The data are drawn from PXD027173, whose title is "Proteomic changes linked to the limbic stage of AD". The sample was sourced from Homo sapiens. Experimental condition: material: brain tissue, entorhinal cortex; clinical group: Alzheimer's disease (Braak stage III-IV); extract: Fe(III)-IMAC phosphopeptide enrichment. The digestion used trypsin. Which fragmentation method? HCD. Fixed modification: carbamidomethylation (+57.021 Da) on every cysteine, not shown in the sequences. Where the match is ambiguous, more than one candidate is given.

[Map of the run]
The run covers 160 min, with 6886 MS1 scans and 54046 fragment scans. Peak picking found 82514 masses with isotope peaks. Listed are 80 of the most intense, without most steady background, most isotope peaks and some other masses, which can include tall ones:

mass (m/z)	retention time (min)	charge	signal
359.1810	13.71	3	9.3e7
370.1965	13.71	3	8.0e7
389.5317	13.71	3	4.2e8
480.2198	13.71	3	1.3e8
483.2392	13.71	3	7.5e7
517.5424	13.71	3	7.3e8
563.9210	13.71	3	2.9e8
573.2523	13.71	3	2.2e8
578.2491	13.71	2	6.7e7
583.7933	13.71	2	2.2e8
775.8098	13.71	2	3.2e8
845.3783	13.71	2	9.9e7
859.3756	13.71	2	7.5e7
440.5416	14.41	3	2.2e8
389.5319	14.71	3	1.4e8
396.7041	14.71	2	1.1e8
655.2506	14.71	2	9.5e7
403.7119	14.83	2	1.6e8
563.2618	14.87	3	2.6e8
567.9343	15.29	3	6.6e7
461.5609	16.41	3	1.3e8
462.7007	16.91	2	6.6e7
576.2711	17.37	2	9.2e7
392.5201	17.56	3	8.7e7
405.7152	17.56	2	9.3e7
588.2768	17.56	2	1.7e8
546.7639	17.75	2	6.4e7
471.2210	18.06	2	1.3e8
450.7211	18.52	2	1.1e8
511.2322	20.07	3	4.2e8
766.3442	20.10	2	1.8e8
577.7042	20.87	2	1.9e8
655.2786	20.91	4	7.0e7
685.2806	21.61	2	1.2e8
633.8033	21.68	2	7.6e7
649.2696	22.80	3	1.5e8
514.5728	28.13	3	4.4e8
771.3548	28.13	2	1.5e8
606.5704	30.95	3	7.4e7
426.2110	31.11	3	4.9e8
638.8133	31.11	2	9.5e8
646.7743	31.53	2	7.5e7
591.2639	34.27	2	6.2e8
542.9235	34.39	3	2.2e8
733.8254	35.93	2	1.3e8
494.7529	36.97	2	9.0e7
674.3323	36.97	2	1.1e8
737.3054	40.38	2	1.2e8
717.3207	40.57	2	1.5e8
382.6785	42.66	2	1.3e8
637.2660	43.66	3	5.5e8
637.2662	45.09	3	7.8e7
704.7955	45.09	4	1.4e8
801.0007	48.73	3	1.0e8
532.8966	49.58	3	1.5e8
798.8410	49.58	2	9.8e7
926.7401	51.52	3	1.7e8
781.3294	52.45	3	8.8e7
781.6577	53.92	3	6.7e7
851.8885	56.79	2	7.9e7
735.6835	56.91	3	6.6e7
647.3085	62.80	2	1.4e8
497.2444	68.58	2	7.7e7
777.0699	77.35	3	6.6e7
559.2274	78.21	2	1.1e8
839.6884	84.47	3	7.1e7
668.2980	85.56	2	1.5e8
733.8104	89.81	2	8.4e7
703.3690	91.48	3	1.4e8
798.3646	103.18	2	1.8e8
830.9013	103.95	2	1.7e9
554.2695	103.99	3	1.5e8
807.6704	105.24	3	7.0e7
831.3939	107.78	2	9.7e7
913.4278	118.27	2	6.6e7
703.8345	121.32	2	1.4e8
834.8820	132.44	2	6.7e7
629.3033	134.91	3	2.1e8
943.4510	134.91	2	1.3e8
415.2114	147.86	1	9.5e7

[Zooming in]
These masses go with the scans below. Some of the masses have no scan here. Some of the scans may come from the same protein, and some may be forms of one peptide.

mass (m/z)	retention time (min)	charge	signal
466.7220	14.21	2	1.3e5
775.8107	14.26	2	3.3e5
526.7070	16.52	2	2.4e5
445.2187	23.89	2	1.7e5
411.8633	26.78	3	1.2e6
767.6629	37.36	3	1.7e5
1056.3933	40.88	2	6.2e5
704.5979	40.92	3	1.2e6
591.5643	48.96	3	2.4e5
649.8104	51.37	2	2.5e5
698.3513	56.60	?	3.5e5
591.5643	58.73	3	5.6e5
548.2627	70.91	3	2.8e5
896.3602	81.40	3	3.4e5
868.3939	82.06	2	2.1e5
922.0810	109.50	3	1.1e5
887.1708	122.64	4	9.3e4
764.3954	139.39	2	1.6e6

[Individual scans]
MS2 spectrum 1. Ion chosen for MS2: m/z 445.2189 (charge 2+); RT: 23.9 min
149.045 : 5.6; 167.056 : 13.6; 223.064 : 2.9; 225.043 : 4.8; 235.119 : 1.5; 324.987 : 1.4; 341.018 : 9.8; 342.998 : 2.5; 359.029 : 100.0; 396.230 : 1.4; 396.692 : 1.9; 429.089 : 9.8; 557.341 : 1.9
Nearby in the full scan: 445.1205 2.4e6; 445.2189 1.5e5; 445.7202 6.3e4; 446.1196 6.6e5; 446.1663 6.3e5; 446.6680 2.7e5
Likeliest peptide: PHS(+79.97)VTLR, fair, 80%; or PHSVT(+79.97)LR, speculative, 10%
Interpreted peaks under the best match:
149.045 : 5.6 ?; 167.056 : 13.6 ?; 223.064 : 2.9 ?; 225.043 : 4.8 ?; 235.119 : 1.5 b2; 324.987 : 1.4 ?; 341.018 : 9.8 ?; 342.998 : 2.5 ?; 359.029 : 100.0 ?; 396.230 : 1.4 precursor-H3PO4²⁺; 396.692 : 1.9 y6²⁺; 429.089 : 9.8 ?; 557.341 : 1.9 y5-H3PO4

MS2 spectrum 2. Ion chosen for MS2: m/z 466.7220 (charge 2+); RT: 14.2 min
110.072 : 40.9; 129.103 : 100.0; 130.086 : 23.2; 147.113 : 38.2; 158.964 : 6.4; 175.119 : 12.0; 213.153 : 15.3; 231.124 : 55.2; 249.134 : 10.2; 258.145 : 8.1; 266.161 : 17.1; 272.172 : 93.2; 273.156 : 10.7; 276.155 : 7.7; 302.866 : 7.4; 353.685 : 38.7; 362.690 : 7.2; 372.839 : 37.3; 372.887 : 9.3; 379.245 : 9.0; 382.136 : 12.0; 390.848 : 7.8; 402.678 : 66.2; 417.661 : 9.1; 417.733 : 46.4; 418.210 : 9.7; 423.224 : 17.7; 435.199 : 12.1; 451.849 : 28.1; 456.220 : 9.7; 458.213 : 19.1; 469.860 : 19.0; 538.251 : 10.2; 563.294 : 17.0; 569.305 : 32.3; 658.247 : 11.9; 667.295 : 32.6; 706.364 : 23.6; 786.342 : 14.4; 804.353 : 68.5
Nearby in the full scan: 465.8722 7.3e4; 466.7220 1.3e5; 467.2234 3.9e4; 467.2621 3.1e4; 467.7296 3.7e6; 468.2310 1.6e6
Likeliest peptide: KHLDS(+79.97)PR, firm, 98%
Interpreted peaks:
110.072 : 40.9 immonium H; 129.103 : 100.0 ?; 130.086 : 23.2 ?; 147.113 : 38.2 ?; 158.964 : 6.4 ?; 175.119 : 12.0 y1; 213.153 : 15.3 ?; 231.124 : 55.2 ?; 249.134 : 10.2 b2-NH3; 258.145 : 8.1 ?; 266.161 : 17.1 b2; 272.172 : 93.2 y2; 273.156 : 10.7 ?; 276.155 : 7.7 ?; 302.866 : 7.4 ?; 353.685 : 38.7 y6-H3PO4²⁺; 362.690 : 7.2 ?; 372.839 : 37.3 ?; 372.887 : 9.3 ?; 379.245 : 9.0 b3; 382.136 : 12.0 ?; 390.848 : 7.8 ?; 402.678 : 66.2 y6²⁺; 417.661 : 9.1 ?; 417.733 : 46.4 precursor-H3PO4²⁺; 418.210 : 9.7 ?; 423.224 : 17.7 ?; 435.199 : 12.1 ?; 451.849 : 28.1 ?; 456.220 : 9.7 y4-H3PO4; 458.213 : 19.1 precursor-NH3²⁺; 469.860 : 19.0 ?; 538.251 : 10.2 ?; 563.294 : 17.0 b5-H3PO4; 569.305 : 32.3 y5-H3PO4; 658.247 : 11.9 ?; 667.295 : 32.6 ?; 706.364 : 23.6 y6-H3PO4; 786.342 : 14.4 ?; 804.353 : 68.5 ?

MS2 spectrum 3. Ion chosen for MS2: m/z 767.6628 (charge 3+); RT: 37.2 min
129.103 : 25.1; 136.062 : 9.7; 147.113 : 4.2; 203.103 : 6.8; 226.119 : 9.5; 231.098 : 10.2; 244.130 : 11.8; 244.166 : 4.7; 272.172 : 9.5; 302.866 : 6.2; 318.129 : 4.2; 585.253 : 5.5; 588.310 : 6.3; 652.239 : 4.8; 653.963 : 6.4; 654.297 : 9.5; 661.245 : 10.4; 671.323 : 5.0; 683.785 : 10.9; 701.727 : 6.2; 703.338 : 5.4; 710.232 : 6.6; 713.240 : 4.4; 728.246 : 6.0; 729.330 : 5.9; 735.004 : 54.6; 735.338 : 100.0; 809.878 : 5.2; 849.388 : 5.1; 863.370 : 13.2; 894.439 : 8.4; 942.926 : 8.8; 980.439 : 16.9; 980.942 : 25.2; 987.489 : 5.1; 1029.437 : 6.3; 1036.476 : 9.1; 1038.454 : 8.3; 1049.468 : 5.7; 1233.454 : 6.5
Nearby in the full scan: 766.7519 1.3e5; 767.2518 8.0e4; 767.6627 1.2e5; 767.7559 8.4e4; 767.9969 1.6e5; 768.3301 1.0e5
Likeliest peptide: KDPEDTAS(+79.97)KAESVCDGQAGQK, tentative, 55%; or KDPEDT(+79.97)ASKAESVCDGQAGQK, speculative, 25%; or KDPEDTASKAES(+79.97)VCDGQAGQK, speculative, 10%
Interpreted peaks under the best match:
129.103 : 25.1 y1-H2O; 136.062 : 9.7 ?; 147.113 : 4.2 y1; 203.103 : 6.8 ?; 226.119 : 9.5 b2-H2O; 231.098 : 10.2 ?; 244.130 : 11.8 b2; 244.166 : 4.7 ?; 272.172 : 9.5 ?; 302.866 : 6.2 ?; 318.129 : 4.2 ?; 585.253 : 5.5 b5; 588.310 : 6.3 y6; 652.239 : 4.8 ?; 653.963 : 6.4 ?; 654.297 : 9.5 ?; 661.245 : 10.4 ?; 671.323 : 5.0 ?; 683.785 : 10.9 ?; 701.727 : 6.2 ?; 703.338 : 5.4 y7; 710.232 : 6.6 ?; 713.240 : 4.4 ?; 728.246 : 6.0 ?; 729.330 : 5.9 ?; 735.004 : 54.6 precursor-H3PO4³⁺; 735.338 : 100.0 precursor-H3PO4³⁺ isotope; 809.878 : 5.2 y16-H3PO4²⁺; 849.388 : 5.1 ?; 863.370 : 13.2 y8; 894.439 : 8.4 ?; 942.926 : 8.8 ?; 980.439 : 16.9 y19-H3PO4²⁺; 980.942 : 25.2 y19-H3PO4²⁺ isotope; 987.489 : 5.1 ?; 1029.437 : 6.3 y19²⁺; 1036.476 : 9.1 ?; 1038.454 : 8.3 ?; 1049.468 : 5.7 y10; 1233.454 : 6.5 ?

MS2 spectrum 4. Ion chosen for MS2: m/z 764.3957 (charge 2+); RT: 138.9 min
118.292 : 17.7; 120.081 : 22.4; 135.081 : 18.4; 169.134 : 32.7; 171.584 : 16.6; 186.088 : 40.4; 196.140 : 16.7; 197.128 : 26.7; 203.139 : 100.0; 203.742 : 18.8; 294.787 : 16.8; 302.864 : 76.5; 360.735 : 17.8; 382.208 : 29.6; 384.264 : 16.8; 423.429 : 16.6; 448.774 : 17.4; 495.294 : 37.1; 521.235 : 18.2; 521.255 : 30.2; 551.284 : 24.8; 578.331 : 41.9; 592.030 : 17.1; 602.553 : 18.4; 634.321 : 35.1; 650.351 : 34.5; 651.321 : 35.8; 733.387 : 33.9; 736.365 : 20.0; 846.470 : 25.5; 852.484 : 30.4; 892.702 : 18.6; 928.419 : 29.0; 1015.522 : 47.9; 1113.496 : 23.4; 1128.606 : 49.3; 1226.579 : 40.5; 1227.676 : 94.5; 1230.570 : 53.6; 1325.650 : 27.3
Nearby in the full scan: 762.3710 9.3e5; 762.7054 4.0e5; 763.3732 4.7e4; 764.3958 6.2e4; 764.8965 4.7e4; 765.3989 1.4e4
Likeliest peptide: GQPVLT(+79.97)PPDQLVIA, firm, 99%
Interpreted peaks:
118.292 : 17.7 ?; 120.081 : 22.4 ?; 135.081 : 18.4 ?; 169.134 : 32.7 int PV-CO; 171.584 : 16.6 ?; 186.088 : 40.4 b2; 196.140 : 16.7 ?; 197.128 : 26.7 int PV; 203.139 : 100.0 y2; 203.742 : 18.8 ?; 294.787 : 16.8 ?; 302.864 : 76.5 ?; 360.735 : 17.8 ?; 382.208 : 29.6 b4; 384.264 : 16.8 ?; 423.429 : 16.6 ?; 448.774 : 17.4 ?; 495.294 : 37.1 b5; 521.235 : 18.2 ?; 521.255 : 30.2 ?; 551.284 : 24.8 int PPDQL; 578.331 : 41.9 b6-H3PO4; 592.030 : 17.1 ?; 602.553 : 18.4 ?; 634.321 : 35.1 ?; 650.351 : 34.5 int PPDQLV; 651.321 : 35.8 ?; 733.387 : 33.9 ?; 736.365 : 20.0 ?; 846.470 : 25.5 ?; 852.484 : 30.4 y8; 892.702 : 18.6 ?; 928.419 : 29.0 ?; 1015.522 : 47.9 b10-H3PO4; 1113.496 : 23.4 b10; 1128.606 : 49.3 b11-H3PO4; 1226.579 : 40.5 b11; 1227.676 : 94.5 b12-H3PO4; 1230.570 : 53.6 ?; 1325.650 : 27.3 b12

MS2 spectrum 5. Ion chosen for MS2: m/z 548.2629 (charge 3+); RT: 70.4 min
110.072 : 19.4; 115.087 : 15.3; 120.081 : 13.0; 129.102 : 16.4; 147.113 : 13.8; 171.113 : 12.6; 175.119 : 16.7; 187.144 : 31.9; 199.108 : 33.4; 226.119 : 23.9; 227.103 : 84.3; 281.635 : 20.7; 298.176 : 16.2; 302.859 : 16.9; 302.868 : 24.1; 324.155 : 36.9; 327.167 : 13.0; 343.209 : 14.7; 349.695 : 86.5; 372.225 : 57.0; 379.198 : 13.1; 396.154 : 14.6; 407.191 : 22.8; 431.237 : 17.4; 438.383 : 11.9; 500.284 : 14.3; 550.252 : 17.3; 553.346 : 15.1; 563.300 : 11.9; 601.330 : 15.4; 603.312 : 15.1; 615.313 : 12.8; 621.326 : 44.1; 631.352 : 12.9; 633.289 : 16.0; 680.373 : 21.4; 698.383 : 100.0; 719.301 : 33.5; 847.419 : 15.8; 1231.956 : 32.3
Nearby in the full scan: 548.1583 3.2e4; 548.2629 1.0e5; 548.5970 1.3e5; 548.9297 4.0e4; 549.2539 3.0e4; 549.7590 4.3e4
Likeliest peptide: T(+79.97)ITPPEPEPTGAPQK, tentative, 60%; or TIT(+79.97)PPEPEPTGAPQK, tentative, 40%
Interpreted peaks under the best match:
110.072 : 19.4 ?; 115.087 : 15.3 ?; 120.081 : 13.0 ?; 129.102 : 16.4 y1-H2O; 147.113 : 13.8 y1; 171.113 : 12.6 int TP-CO; 175.119 : 16.7 ?; 187.144 : 31.9 ?; 199.108 : 33.4 int TP; 226.119 : 23.9 int PQ; 227.103 : 84.3 int PE; 281.635 : 20.7 ?; 298.176 : 16.2 b3-H3PO4; 302.859 : 16.9 ?; 302.868 : 24.1 ?; 324.155 : 36.9 int PPE; 327.167 : 13.0 int PTGA; 343.209 : 14.7 ?; 349.695 : 86.5 y7²⁺; 372.225 : 57.0 y3; 379.198 : 13.1 ?; 396.154 : 14.6 b3; 407.191 : 22.8 ?; 431.237 : 17.4 ?; 438.383 : 11.9 ?; 500.284 : 14.3 y5; 550.252 : 17.3 int PPEPE; 553.346 : 15.1 ?; 563.300 : 11.9 ?; 601.330 : 15.4 y6; 603.312 : 15.1 ?; 615.313 : 12.8 y12-H2O²⁺; 621.326 : 44.1 b6-H3PO4; 631.352 : 12.9 ?; 633.289 : 16.0 ?; 680.373 : 21.4 y7-H2O; 698.383 : 100.0 y7; 719.301 : 33.5 b6; 847.419 : 15.8 b8-H3PO4; 1231.956 : 32.3 ?

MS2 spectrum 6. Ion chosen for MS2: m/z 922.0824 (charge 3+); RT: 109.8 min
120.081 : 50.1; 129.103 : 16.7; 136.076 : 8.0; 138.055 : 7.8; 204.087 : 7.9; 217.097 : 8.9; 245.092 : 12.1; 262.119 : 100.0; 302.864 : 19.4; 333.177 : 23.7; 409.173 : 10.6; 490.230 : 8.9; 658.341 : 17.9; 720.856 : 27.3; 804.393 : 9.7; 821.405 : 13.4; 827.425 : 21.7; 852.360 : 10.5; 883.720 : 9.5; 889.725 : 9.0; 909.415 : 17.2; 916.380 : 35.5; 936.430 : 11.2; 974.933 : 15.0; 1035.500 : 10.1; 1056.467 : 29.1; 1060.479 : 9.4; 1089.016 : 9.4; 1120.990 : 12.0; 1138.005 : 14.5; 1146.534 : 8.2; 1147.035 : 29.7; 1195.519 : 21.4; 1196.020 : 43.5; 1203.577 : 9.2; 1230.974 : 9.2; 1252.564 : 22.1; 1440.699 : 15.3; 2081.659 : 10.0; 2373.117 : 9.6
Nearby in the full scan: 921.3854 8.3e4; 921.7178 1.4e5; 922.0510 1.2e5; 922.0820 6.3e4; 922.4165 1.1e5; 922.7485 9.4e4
Likeliest peptide: FNIDGNNERPS(+79.97)PPPNVDYPLDGEK, good, 90%
Interpreted peaks:
120.081 : 50.1 immonium F; 129.103 : 16.7 y1-H2O; 136.076 : 8.0 immonium Y; 138.055 : 7.8 ?; 204.087 : 7.9 ?; 217.097 : 8.9 ?; 245.092 : 12.1 b2-NH3; 262.119 : 100.0 b2; 302.864 : 19.4 ?; 333.177 : 23.7 y3; 409.173 : 10.6 ?; 490.230 : 8.9 b4; 658.341 : 17.9 y6; 720.856 : 27.3 y13²⁺; 804.393 : 9.7 ?; 821.405 : 13.4 y7; 827.425 : 21.7 ?; 852.360 : 10.5 ?; 883.720 : 9.5 ?; 889.725 : 9.0 ?; 909.415 : 17.2 ?; 916.380 : 35.5 ?; 936.430 : 11.2 y8; 974.933 : 15.0 ?; 1035.500 : 10.1 y9; 1056.467 : 29.1 ?; 1060.479 : 9.4 b9; 1089.016 : 9.4 y20-H3PO4²⁺; 1120.990 : 12.0 ?; 1138.005 : 14.5 y20²⁺; 1146.534 : 8.2 y21-H3PO4²⁺; 1147.035 : 29.7 ?; 1195.519 : 21.4 y21²⁺; 1196.020 : 43.5 y21²⁺ isotope; 1203.577 : 9.2 ?; 1230.974 : 9.2 ?; 1252.564 : 22.1 ?; 1440.699 : 15.3 y13; 2081.659 : 10.0 ?; 2373.117 : 9.6 ?

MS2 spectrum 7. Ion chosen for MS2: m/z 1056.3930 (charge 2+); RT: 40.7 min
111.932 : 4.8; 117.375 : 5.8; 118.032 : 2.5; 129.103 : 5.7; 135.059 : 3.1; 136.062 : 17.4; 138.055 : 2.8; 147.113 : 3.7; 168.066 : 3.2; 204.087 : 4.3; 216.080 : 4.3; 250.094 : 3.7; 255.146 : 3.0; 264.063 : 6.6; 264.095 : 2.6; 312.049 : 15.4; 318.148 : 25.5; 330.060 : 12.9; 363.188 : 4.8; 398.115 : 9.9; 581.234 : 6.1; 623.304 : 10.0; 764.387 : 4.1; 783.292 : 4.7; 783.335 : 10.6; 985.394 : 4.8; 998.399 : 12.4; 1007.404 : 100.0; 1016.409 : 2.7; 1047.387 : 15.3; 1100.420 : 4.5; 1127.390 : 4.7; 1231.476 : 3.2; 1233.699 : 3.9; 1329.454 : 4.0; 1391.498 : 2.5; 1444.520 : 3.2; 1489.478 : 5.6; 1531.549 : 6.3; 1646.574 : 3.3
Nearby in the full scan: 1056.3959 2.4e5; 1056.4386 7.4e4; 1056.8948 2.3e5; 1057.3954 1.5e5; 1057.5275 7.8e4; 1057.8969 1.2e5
Likeliest peptide: KGS(+79.97)LDSDNDDSDCPYSEK, firm, 99%
Interpreted peaks:
111.932 : 4.8 ?; 117.375 : 5.8 ?; 118.032 : 2.5 ?; 129.103 : 5.7 y1-H2O; 135.059 : 3.1 ?; 136.062 : 17.4 ?; 138.055 : 2.8 ?; 147.113 : 3.7 y1; 168.066 : 3.2 ?; 204.087 : 4.3 ?; 216.080 : 4.3 ?; 250.094 : 3.7 ?; 255.146 : 3.0 b3-H3PO4; 264.063 : 6.6 ?; 264.095 : 2.6 ?; 312.049 : 15.4 ?; 318.148 : 25.5 ?; 330.060 : 12.9 ?; 363.188 : 4.8 y3; 398.115 : 9.9 ?; 581.234 : 6.1 b5; 623.304 : 10.0 y5; 764.387 : 4.1 ?; 783.292 : 4.7 b7; 783.335 : 10.6 y6; 985.394 : 4.8 y8; 998.399 : 12.4 ?; 1007.404 : 100.0 precursor-H3PO4²⁺; 1016.409 : 2.7 ?; 1047.387 : 15.3 precursor-H2O²⁺; 1100.420 : 4.5 y9; 1127.390 : 4.7 b10; 1231.476 : 3.2 b12-H3PO4; 1233.699 : 3.9 ?; 1329.454 : 4.0 b12; 1391.498 : 2.5 b13-H3PO4; 1444.520 : 3.2 y12; 1489.478 : 5.6 b13; 1531.549 : 6.3 y13; 1646.574 : 3.3 y14

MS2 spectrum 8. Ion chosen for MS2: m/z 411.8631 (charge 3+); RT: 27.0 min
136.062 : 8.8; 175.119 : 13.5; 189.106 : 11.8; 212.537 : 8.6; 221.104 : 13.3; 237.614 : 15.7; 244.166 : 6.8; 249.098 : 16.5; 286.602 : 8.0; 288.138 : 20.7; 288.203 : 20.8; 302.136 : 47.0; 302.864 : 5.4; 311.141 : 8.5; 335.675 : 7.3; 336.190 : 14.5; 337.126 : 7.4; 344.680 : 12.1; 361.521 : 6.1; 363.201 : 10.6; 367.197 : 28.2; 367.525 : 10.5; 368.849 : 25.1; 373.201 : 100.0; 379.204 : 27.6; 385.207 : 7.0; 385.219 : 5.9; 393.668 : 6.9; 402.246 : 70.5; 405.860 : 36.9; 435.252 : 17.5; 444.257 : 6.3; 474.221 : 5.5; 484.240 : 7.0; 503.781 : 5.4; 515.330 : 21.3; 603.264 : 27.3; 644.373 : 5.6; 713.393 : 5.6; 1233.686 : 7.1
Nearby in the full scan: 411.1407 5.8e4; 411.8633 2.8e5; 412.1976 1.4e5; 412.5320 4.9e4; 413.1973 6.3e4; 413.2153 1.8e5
Likeliest peptide: EHRS(+79.97)ELNLR, firm, 99%
Interpreted peaks:
136.062 : 8.8 ?; 175.119 : 13.5 y1; 189.106 : 11.8 ?; 212.537 : 8.6 ?; 221.104 : 13.3 ?; 237.614 : 15.7 ?; 244.166 : 6.8 ?; 249.098 : 16.5 b2-H2O; 286.602 : 8.0 b4-H2O²⁺; 288.138 : 20.7 ?; 288.203 : 20.8 y2; 302.136 : 47.0 ?; 302.864 : 5.4 ?; 311.141 : 8.5 b5-H3PO4²⁺; 335.675 : 7.3 ?; 336.190 : 14.5 ?; 337.126 : 7.4 ?; 344.680 : 12.1 ?; 361.521 : 6.1 ?; 363.201 : 10.6 ?; 367.197 : 28.2 ?; 367.525 : 10.5 ?; 368.849 : 25.1 y8³⁺; 373.201 : 100.0 ?; 379.204 : 27.6 precursor-H3PO4³⁺; 385.207 : 7.0 ?; 385.219 : 5.9 y3-NH3; 393.668 : 6.9 ?; 402.246 : 70.5 y3; 405.860 : 36.9 precursor-H2O³⁺; 435.252 : 17.5 y7-H3PO4²⁺; 444.257 : 6.3 ?; 474.221 : 5.5 ?; 484.240 : 7.0 y7²⁺; 503.781 : 5.4 y8-H3PO4²⁺; 515.330 : 21.3 y4; 603.264 : 27.3 ?; 644.373 : 5.6 y5; 713.393 : 5.6 y6-H3PO4; 1233.686 : 7.1 ?

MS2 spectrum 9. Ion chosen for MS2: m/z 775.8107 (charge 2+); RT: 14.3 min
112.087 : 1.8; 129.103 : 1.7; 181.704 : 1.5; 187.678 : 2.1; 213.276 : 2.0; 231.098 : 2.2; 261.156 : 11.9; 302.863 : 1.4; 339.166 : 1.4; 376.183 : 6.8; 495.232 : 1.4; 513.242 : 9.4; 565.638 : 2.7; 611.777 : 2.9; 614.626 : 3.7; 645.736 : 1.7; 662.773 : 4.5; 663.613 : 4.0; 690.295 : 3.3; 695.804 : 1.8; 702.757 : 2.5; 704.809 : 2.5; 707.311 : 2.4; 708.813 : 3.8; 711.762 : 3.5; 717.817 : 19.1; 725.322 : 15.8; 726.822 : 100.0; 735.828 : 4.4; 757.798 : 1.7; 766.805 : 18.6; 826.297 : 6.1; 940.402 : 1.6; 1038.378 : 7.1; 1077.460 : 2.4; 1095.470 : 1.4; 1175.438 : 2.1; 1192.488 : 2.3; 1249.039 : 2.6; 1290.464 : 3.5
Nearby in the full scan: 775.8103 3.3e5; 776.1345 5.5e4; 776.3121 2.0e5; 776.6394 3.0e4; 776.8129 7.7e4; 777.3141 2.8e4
Likeliest peptide: no peptide assigned

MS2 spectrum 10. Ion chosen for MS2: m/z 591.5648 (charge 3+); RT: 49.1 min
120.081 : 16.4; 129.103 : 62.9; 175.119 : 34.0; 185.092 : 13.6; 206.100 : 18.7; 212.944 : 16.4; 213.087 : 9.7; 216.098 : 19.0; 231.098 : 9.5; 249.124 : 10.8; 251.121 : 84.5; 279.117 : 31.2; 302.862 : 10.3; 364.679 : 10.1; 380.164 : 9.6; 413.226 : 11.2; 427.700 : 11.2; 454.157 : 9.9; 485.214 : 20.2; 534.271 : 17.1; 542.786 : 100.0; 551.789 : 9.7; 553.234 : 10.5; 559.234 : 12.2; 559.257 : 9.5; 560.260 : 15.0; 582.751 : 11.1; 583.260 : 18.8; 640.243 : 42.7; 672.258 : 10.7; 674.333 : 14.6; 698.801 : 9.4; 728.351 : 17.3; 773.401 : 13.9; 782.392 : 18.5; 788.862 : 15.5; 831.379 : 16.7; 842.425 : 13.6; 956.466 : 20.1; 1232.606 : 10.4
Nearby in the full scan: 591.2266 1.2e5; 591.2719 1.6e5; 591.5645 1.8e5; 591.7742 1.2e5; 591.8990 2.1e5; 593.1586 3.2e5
Likeliest peptide: MFTNPDN(+0.98)GS(+79.97)PAM(+15.99)THR, good, 90%
Interpreted peaks:
120.081 : 16.4 immonium F; 129.103 : 62.9 ?; 175.119 : 34.0 y1; 185.092 : 13.6 ?; 206.100 : 18.7 ?; 212.944 : 16.4 ?; 213.087 : 9.7 ?; 216.098 : 19.0 ?; 231.098 : 9.5 ?; 249.124 : 10.8 ?; 251.121 : 84.5 a2; 279.117 : 31.2 b2; 302.862 : 10.3 ?; 364.679 : 10.1 y6²⁺; 380.164 : 9.6 b3; 413.226 : 11.2 y3; 427.700 : 11.2 y8-H3PO4²⁺; 454.157 : 9.9 ?; 485.214 : 20.2 y9-H3PO4²⁺; 534.271 : 17.1 ?; 542.786 : 100.0 ?; 551.789 : 9.7 ?; 553.234 : 10.5 ?; 559.234 : 12.2 ?; 559.257 : 9.5 ?; 560.260 : 15.0 y4; 582.751 : 11.1 ?; 583.260 : 18.8 ?; 640.243 : 42.7 y11²⁺; 672.258 : 10.7 ?; 674.333 : 14.6 ?; 698.801 : 9.4 y13-H3PO4²⁺; 728.351 : 17.3 y6; 773.401 : 13.9 ?; 782.392 : 18.5 ?; 788.862 : 15.5 ?; 831.379 : 16.7 ?; 842.425 : 13.6 ?; 956.466 : 20.1 ?; 1232.606 : 10.4 ?

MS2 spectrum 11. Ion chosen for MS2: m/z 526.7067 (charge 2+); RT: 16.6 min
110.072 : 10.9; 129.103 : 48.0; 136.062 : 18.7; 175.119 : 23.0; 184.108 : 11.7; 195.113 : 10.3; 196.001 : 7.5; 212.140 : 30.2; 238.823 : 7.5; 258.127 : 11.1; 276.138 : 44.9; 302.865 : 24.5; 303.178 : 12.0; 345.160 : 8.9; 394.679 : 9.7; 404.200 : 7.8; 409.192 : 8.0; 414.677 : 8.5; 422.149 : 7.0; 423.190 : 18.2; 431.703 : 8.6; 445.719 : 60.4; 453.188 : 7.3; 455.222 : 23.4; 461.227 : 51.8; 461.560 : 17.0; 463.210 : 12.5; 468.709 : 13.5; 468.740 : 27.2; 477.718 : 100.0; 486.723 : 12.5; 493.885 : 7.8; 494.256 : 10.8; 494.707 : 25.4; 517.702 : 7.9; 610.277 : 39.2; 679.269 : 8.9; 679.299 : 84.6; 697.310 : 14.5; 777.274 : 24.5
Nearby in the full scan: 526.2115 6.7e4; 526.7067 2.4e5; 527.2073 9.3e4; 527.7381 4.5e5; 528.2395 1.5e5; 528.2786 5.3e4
Likeliest peptide: M(+15.99)KS(+79.97)FCQR, firm, 99%
Interpreted peaks:
110.072 : 10.9 ?; 129.103 : 48.0 ?; 136.062 : 18.7 ?; 175.119 : 23.0 y1; 184.108 : 11.7 ?; 195.113 : 10.3 ?; 196.001 : 7.5 ?; 212.140 : 30.2 b2-CH4SO; 238.823 : 7.5 ?; 258.127 : 11.1 b2-H2O; 276.138 : 44.9 b2; 302.865 : 24.5 ?; 303.178 : 12.0 y2; 345.160 : 8.9 b3-H3PO4; 394.679 : 9.7 ?; 404.200 : 7.8 y6-H3PO4²⁺; 409.192 : 8.0 ?; 414.677 : 8.5 ?; 422.149 : 7.0 ?; 423.190 : 18.2 ?; 431.703 : 8.6 ?; 445.719 : 60.4 ?; 453.188 : 7.3 y6²⁺; 455.222 : 23.4 ?; 461.227 : 51.8 ?; 461.560 : 17.0 ?; 463.210 : 12.5 y3; 468.709 : 13.5 ?; 468.740 : 27.2 ?; 477.718 : 100.0 precursor-H3PO4²⁺; 486.723 : 12.5 ?; 493.885 : 7.8 ?; 494.256 : 10.8 ?; 494.707 : 25.4 precursor-CH4SO²⁺; 517.702 : 7.9 precursor-H2O²⁺; 610.277 : 39.2 y4; 679.269 : 8.9 ?; 679.299 : 84.6 y5-H3PO4; 697.310 : 14.5 ?; 777.274 : 24.5 y5

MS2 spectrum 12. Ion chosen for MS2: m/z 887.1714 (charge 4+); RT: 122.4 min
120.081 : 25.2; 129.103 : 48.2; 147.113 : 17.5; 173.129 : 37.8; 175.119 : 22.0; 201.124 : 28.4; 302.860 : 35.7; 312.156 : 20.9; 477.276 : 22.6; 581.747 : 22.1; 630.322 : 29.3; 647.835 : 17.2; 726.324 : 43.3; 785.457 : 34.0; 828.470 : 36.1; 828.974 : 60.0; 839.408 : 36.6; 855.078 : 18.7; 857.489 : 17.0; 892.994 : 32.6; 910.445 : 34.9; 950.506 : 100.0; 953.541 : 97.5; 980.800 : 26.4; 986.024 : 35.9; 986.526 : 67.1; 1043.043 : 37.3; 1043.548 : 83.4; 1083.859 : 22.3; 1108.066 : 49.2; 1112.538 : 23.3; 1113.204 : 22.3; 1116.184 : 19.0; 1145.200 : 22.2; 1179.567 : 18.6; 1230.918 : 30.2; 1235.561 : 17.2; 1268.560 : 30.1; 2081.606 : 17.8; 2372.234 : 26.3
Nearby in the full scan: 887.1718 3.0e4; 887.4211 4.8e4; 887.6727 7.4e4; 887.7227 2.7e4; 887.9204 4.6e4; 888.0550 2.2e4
Likeliest peptide: ISENY(+79.97)SDKSDIENADESSSSILKPLISPAAER, speculative, 35%; or ISENYS(+79.97)DKSDIENADESSSSILKPLISPAAER, speculative, 25%; or ISENYSDKS(+79.97)DIENADESSSSILKPLISPAAER, speculative, 25%
Interpreted peaks under the best match:
120.081 : 25.2 ?; 129.103 : 48.2 ?; 147.113 : 17.5 ?; 173.129 : 37.8 a2; 175.119 : 22.0 y1; 201.124 : 28.4 b2; 302.860 : 35.7 ?; 312.156 : 20.9 b3-H2O; 477.276 : 22.6 y9²⁺; 581.747 : 22.1 ?; 630.322 : 29.3 y6; 647.835 : 17.2 ?; 726.324 : 43.3 ?; 785.457 : 34.0 ?; 828.470 : 36.1 y16²⁺; 828.974 : 60.0 y16²⁺ isotope; 839.408 : 36.6 ?; 855.078 : 18.7 ?; 857.489 : 17.0 ?; 892.994 : 32.6 y17²⁺; 910.445 : 34.9 ?; 950.506 : 100.0 y18²⁺; 953.541 : 97.5 y9; 980.800 : 26.4 ?; 986.024 : 35.9 y19²⁺; 986.526 : 67.1 y19²⁺ isotope; 1043.043 : 37.3 y20²⁺; 1043.548 : 83.4 y20²⁺ isotope; 1083.859 : 22.3 ?; 1108.066 : 49.2 ?; 1112.538 : 23.3 ?; 1113.204 : 22.3 ?; 1116.184 : 19.0 ?; 1145.200 : 22.2 ?; 1179.567 : 18.6 ?; 1230.918 : 30.2 ?; 1235.561 : 17.2 ?; 1268.560 : 30.1 ?; 2081.606 : 17.8 ?; 2372.234 : 26.3 ?

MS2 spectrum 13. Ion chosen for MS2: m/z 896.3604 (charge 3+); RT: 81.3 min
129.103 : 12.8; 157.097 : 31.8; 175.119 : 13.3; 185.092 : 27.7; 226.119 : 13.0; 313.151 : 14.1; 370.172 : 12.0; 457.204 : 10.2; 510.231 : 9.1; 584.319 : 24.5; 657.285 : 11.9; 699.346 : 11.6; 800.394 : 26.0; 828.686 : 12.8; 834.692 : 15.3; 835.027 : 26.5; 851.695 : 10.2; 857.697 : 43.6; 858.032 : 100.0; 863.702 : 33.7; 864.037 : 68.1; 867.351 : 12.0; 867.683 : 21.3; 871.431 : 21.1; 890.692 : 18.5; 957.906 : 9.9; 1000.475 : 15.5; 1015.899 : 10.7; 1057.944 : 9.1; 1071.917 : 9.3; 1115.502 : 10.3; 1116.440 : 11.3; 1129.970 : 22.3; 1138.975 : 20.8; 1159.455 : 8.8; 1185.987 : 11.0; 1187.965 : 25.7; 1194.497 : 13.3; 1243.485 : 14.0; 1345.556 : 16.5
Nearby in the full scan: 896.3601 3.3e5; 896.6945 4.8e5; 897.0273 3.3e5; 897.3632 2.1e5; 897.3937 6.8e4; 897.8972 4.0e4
Likeliest peptide: SPQGSAESTSS(+79.97)DKDDDEATDYVFR, speculative, 30%; or SPQGSAESTS(+79.97)SDKDDDEATDYVFR, speculative, 30%; or SPQGSAES(+79.97)TSSDKDDDEATDYVFR, speculative, 25%; or SPQGSAEST(+79.97)SSDKDDDEATDYVFR, speculative, 15%
Interpreted peaks under the best match:
129.103 : 12.8 ?; 157.097 : 31.8 a2; 175.119 : 13.3 y1; 185.092 : 27.7 b2; 226.119 : 13.0 int PQ; 313.151 : 14.1 b3; 370.172 : 12.0 b4; 457.204 : 10.2 b5; 510.231 : 9.1 b6-H2O; 584.319 : 24.5 y4; 657.285 : 11.9 b7; 699.346 : 11.6 y5; 800.394 : 26.0 y6; 828.686 : 12.8 ?; 834.692 : 15.3 ?; 835.027 : 26.5 ?; 851.695 : 10.2 ?; 857.697 : 43.6 ?; 858.032 : 100.0 ?; 863.702 : 33.7 precursor-H3PO4³⁺; 864.037 : 68.1 precursor-H3PO4³⁺ isotope; 867.351 : 12.0 y23³⁺; 867.683 : 21.3 y23³⁺ isotope; 871.431 : 21.1 y7; 890.692 : 18.5 precursor-NH3³⁺; 957.906 : 9.9 ?; 1000.475 : 15.5 y8; 1015.899 : 10.7 y17²⁺; 1057.944 : 9.1 ?; 1071.917 : 9.3 ?; 1115.502 : 10.3 y9; 1116.440 : 11.3 b12-H3PO4; 1129.970 : 22.3 ?; 1138.975 : 20.8 y21-H3PO4²⁺; 1159.455 : 8.8 y20²⁺; 1185.987 : 11.0 ?; 1187.965 : 25.7 y21²⁺; 1194.497 : 13.3 ?; 1243.485 : 14.0 y22-NH3²⁺; 1345.556 : 16.5 y11

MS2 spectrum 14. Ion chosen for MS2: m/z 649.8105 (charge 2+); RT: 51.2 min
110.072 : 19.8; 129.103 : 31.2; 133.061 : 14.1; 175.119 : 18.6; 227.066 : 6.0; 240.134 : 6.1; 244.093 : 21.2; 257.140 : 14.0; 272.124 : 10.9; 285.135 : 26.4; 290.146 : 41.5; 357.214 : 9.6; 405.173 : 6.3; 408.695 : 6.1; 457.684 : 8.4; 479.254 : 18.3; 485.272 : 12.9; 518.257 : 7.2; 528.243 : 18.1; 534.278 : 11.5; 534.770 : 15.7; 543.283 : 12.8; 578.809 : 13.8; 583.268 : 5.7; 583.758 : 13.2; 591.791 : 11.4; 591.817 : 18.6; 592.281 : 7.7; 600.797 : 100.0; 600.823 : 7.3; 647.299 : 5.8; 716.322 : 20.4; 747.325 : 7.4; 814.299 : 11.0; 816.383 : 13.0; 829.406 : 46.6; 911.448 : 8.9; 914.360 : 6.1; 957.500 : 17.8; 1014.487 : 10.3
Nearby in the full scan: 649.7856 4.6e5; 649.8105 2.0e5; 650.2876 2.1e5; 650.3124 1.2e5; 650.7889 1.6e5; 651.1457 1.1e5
Likeliest peptide: HFVALSTNTT(+79.97)K, speculative, 25%; or HFVALS(+79.97)TNTTK, speculative, 15%; or HFVALSTNT(+79.97)TK, speculative, 10%; or HFVALST(+79.97)NTTK, speculative, 5%
Interpreted peaks under the best match:
110.072 : 19.8 immonium H; 129.103 : 31.2 y1-H2O; 133.061 : 14.1 ?; 175.119 : 18.6 ?; 227.066 : 6.0 ?; 240.134 : 6.1 ?; 244.093 : 21.2 ?; 257.140 : 14.0 a2; 272.124 : 10.9 ?; 285.135 : 26.4 b2; 290.146 : 41.5 ?; 357.214 : 9.6 ?; 405.173 : 6.3 ?; 408.695 : 6.1 ?; 457.684 : 8.4 ?; 479.254 : 18.3 ?; 485.272 : 12.9 ?; 518.257 : 7.2 ?; 528.243 : 18.1 ?; 534.278 : 11.5 ?; 534.770 : 15.7 ?; 543.283 : 12.8 ?; 578.809 : 13.8 ?; 583.268 : 5.7 ?; 583.758 : 13.2 ?; 591.791 : 11.4 ?; 591.817 : 18.6 ?; 592.281 : 7.7 ?; 600.797 : 100.0 ?; 600.823 : 7.3 precursor-H3PO4²⁺; 647.299 : 5.8 ?; 716.322 : 20.4 ?; 747.325 : 7.4 ?; 814.299 : 11.0 ?; 816.383 : 13.0 ?; 829.406 : 46.6 ?; 911.448 : 8.9 ?; 914.360 : 6.1 ?; 957.500 : 17.8 ?; 1014.487 : 10.3 y9

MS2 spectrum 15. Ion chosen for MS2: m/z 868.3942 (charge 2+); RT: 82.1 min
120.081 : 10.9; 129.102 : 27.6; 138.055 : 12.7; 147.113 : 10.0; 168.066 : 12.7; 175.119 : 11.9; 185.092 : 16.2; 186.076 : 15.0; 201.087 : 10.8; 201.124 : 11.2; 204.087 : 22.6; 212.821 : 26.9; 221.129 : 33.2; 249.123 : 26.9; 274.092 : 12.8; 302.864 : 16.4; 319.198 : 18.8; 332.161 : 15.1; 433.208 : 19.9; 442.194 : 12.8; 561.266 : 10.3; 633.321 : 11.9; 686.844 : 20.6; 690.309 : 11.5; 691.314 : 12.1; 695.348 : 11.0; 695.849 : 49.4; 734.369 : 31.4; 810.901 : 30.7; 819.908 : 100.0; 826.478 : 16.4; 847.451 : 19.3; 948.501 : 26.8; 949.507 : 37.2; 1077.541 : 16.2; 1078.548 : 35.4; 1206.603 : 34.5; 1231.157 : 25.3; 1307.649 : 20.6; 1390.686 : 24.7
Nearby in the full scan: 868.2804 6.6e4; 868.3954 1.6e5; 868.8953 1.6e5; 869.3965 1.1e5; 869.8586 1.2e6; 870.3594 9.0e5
Likeliest peptide: TFT(+79.97)TQETITNAETAK, fair, 70%; or TFTT(+79.97)QETITNAETAK, speculative, 30%
Interpreted peaks under the best match:
120.081 : 10.9 immonium F; 129.102 : 27.6 y1-H2O; 138.055 : 12.7 ?; 147.113 : 10.0 y1; 168.066 : 12.7 ?; 175.119 : 11.9 ?; 185.092 : 16.2 ?; 186.076 : 15.0 ?; 201.087 : 10.8 ?; 201.124 : 11.2 y2-NH3; 204.087 : 22.6 ?; 212.821 : 26.9 ?; 221.129 : 33.2 a2; 249.123 : 26.9 b2; 274.092 : 12.8 ?; 302.864 : 16.4 ?; 319.198 : 18.8 y3; 332.161 : 15.1 b3-H3PO4; 433.208 : 19.9 b4-H3PO4; 442.194 : 12.8 ?; 561.266 : 10.3 b5-H3PO4; 633.321 : 11.9 y6; 686.844 : 20.6 ?; 690.309 : 11.5 b6-H3PO4; 691.314 : 12.1 ?; 695.348 : 11.0 y13-H3PO4²⁺; 695.849 : 49.4 ?; 734.369 : 31.4 y7; 810.901 : 30.7 ?; 819.908 : 100.0 ?; 826.478 : 16.4 ?; 847.451 : 19.3 y8; 948.501 : 26.8 y9; 949.507 : 37.2 ?; 1077.541 : 16.2 y10; 1078.548 : 35.4 ?; 1206.603 : 34.5 ?; 1231.157 : 25.3 ?; 1307.649 : 20.6 ?; 1390.686 : 24.7 ?

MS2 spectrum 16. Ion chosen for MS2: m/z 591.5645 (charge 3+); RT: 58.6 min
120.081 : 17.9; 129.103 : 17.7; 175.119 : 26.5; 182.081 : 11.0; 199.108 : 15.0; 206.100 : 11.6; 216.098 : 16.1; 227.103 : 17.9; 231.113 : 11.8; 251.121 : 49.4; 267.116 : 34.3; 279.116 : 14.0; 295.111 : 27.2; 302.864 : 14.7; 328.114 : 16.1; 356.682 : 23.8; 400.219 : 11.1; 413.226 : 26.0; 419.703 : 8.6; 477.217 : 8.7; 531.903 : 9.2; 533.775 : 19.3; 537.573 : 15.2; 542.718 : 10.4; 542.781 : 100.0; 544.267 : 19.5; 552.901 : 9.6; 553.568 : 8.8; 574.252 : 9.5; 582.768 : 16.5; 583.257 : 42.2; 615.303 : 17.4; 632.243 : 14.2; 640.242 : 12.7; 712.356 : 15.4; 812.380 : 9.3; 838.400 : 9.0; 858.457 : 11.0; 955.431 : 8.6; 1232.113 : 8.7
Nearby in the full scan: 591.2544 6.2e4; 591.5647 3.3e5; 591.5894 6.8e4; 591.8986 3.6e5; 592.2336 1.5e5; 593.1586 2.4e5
Likeliest peptide: M(+15.99)FTNPDNGS(+79.97)PAMTHR with an M+1 precursor, fair, 65%
Interpreted peaks:
120.081 : 17.9 immonium F; 129.103 : 17.7 ?; 175.119 : 26.5 y1; 182.081 : 11.0 ?; 199.108 : 15.0 ?; 206.100 : 11.6 ?; 216.098 : 16.1 ?; 227.103 : 17.9 ?; 231.113 : 11.8 b2-CH4SO; 251.121 : 49.4 ?; 267.116 : 34.3 a2; 279.116 : 14.0 ?; 295.111 : 27.2 b2; 302.864 : 14.7 ?; 328.114 : 16.1 ?; 356.682 : 23.8 y6²⁺; 400.219 : 11.1 ?; 413.226 : 26.0 y3; 419.703 : 8.6 y8-H3PO4²⁺; 477.217 : 8.7 ?; 531.903 : 9.2 ?; 533.775 : 19.3 ?; 537.573 : 15.2 ?; 542.718 : 10.4 ?; 542.781 : 100.0 ?; 544.267 : 19.5 y4; 552.901 : 9.6 ?; 553.568 : 8.8 ?; 574.252 : 9.5 ?; 582.768 : 16.5 y11-H3PO4²⁺; 583.257 : 42.2 ?; 615.303 : 17.4 y5; 632.243 : 14.2 ?; 640.242 : 12.7 ?; 712.356 : 15.4 y6; 812.380 : 9.3 ?; 838.400 : 9.0 y8-H3PO4; 858.457 : 11.0 ?; 955.431 : 8.6 ?; 1232.113 : 8.7 ?

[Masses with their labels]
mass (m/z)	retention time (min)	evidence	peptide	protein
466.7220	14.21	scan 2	KHLDS(+79.97)PR	BCAS1
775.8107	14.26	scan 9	unknown	-
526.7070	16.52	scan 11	M(+15.99)KS(+79.97)FCQR	GPI
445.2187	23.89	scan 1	PHS(+79.97)VTLR (site uncertain)	PDLIM4
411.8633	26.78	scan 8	EHRS(+79.97)ELNLR	GPI
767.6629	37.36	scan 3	KDPEDTAS(+79.97)KAESVCDGQAGQK (site uncertain)	BCAS1
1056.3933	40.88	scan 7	KGS(+79.97)LDSDNDDSDCPYSEK	SLC4A4
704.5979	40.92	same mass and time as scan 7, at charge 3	KGS(+79.97)LDSDNDDSDCPYSEK	SLC4A4
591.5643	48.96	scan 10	MFTNPDN(+0.98)GS(+79.97)PAM(+15.99)THR	SLC4A4
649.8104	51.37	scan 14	HFVALSTNTT(+79.97)K (only a guess)	GPI, if the peptide is right
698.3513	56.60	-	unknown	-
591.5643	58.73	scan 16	M(+15.99)FTNPDNGS(+79.97)PAMTHR with an M+1 precursor (uncertain)	SLC4A4, if the peptide is right
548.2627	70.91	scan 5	T(+79.97)ITPPEPEPTGAPQK (site uncertain)	BCAS1 (or a close relative)
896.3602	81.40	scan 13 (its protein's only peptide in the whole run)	SPQGSAESTSS(+79.97)DKDDDEATDYVFR (site uncertain)	SGSM1 (rests on one peptide)
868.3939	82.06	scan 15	TFT(+79.97)TQETITNAETAK (site uncertain)	GPI
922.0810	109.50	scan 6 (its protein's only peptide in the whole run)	FNIDGNNERPS(+79.97)PPPNVDYPLDGEK	ACTR10 (rests on one peptide)
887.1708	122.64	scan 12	ISENY(+79.97)SDKSDIENADESSSSILKPLISPAAER (site uncertain)	SLC4A4
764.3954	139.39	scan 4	GQPVLT(+79.97)PPDQLVIA	PRKCA

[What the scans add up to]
- Scans 2, 3 and 5: 3 peptides of Isoform 2 of Breast carcinoma-amplified sequence 1 (BCAS1, O75363-2). These scans cover residues 304-324, 336-342 and 489-503 of its 614 residues. 1 of the peptides could also come from a close relative.
- Scans 7, 10 and 12: 3 peptides of Electrogenic sodium bicarbonate cotransporter 1 (SLC4A4, Q9Y6R1). These scans cover residues 60-91, 237-251 and 1024-1041 of its 1079 residues. Scan 16 may belong here too.
- Scans 8, 11 and 15: 3 peptides of Glucose-6-phosphate isomerase (GPI, P06744). These scans cover residues 19-27, 129-135 and 212-226 of its 558 residues. Scan 14 may belong here too.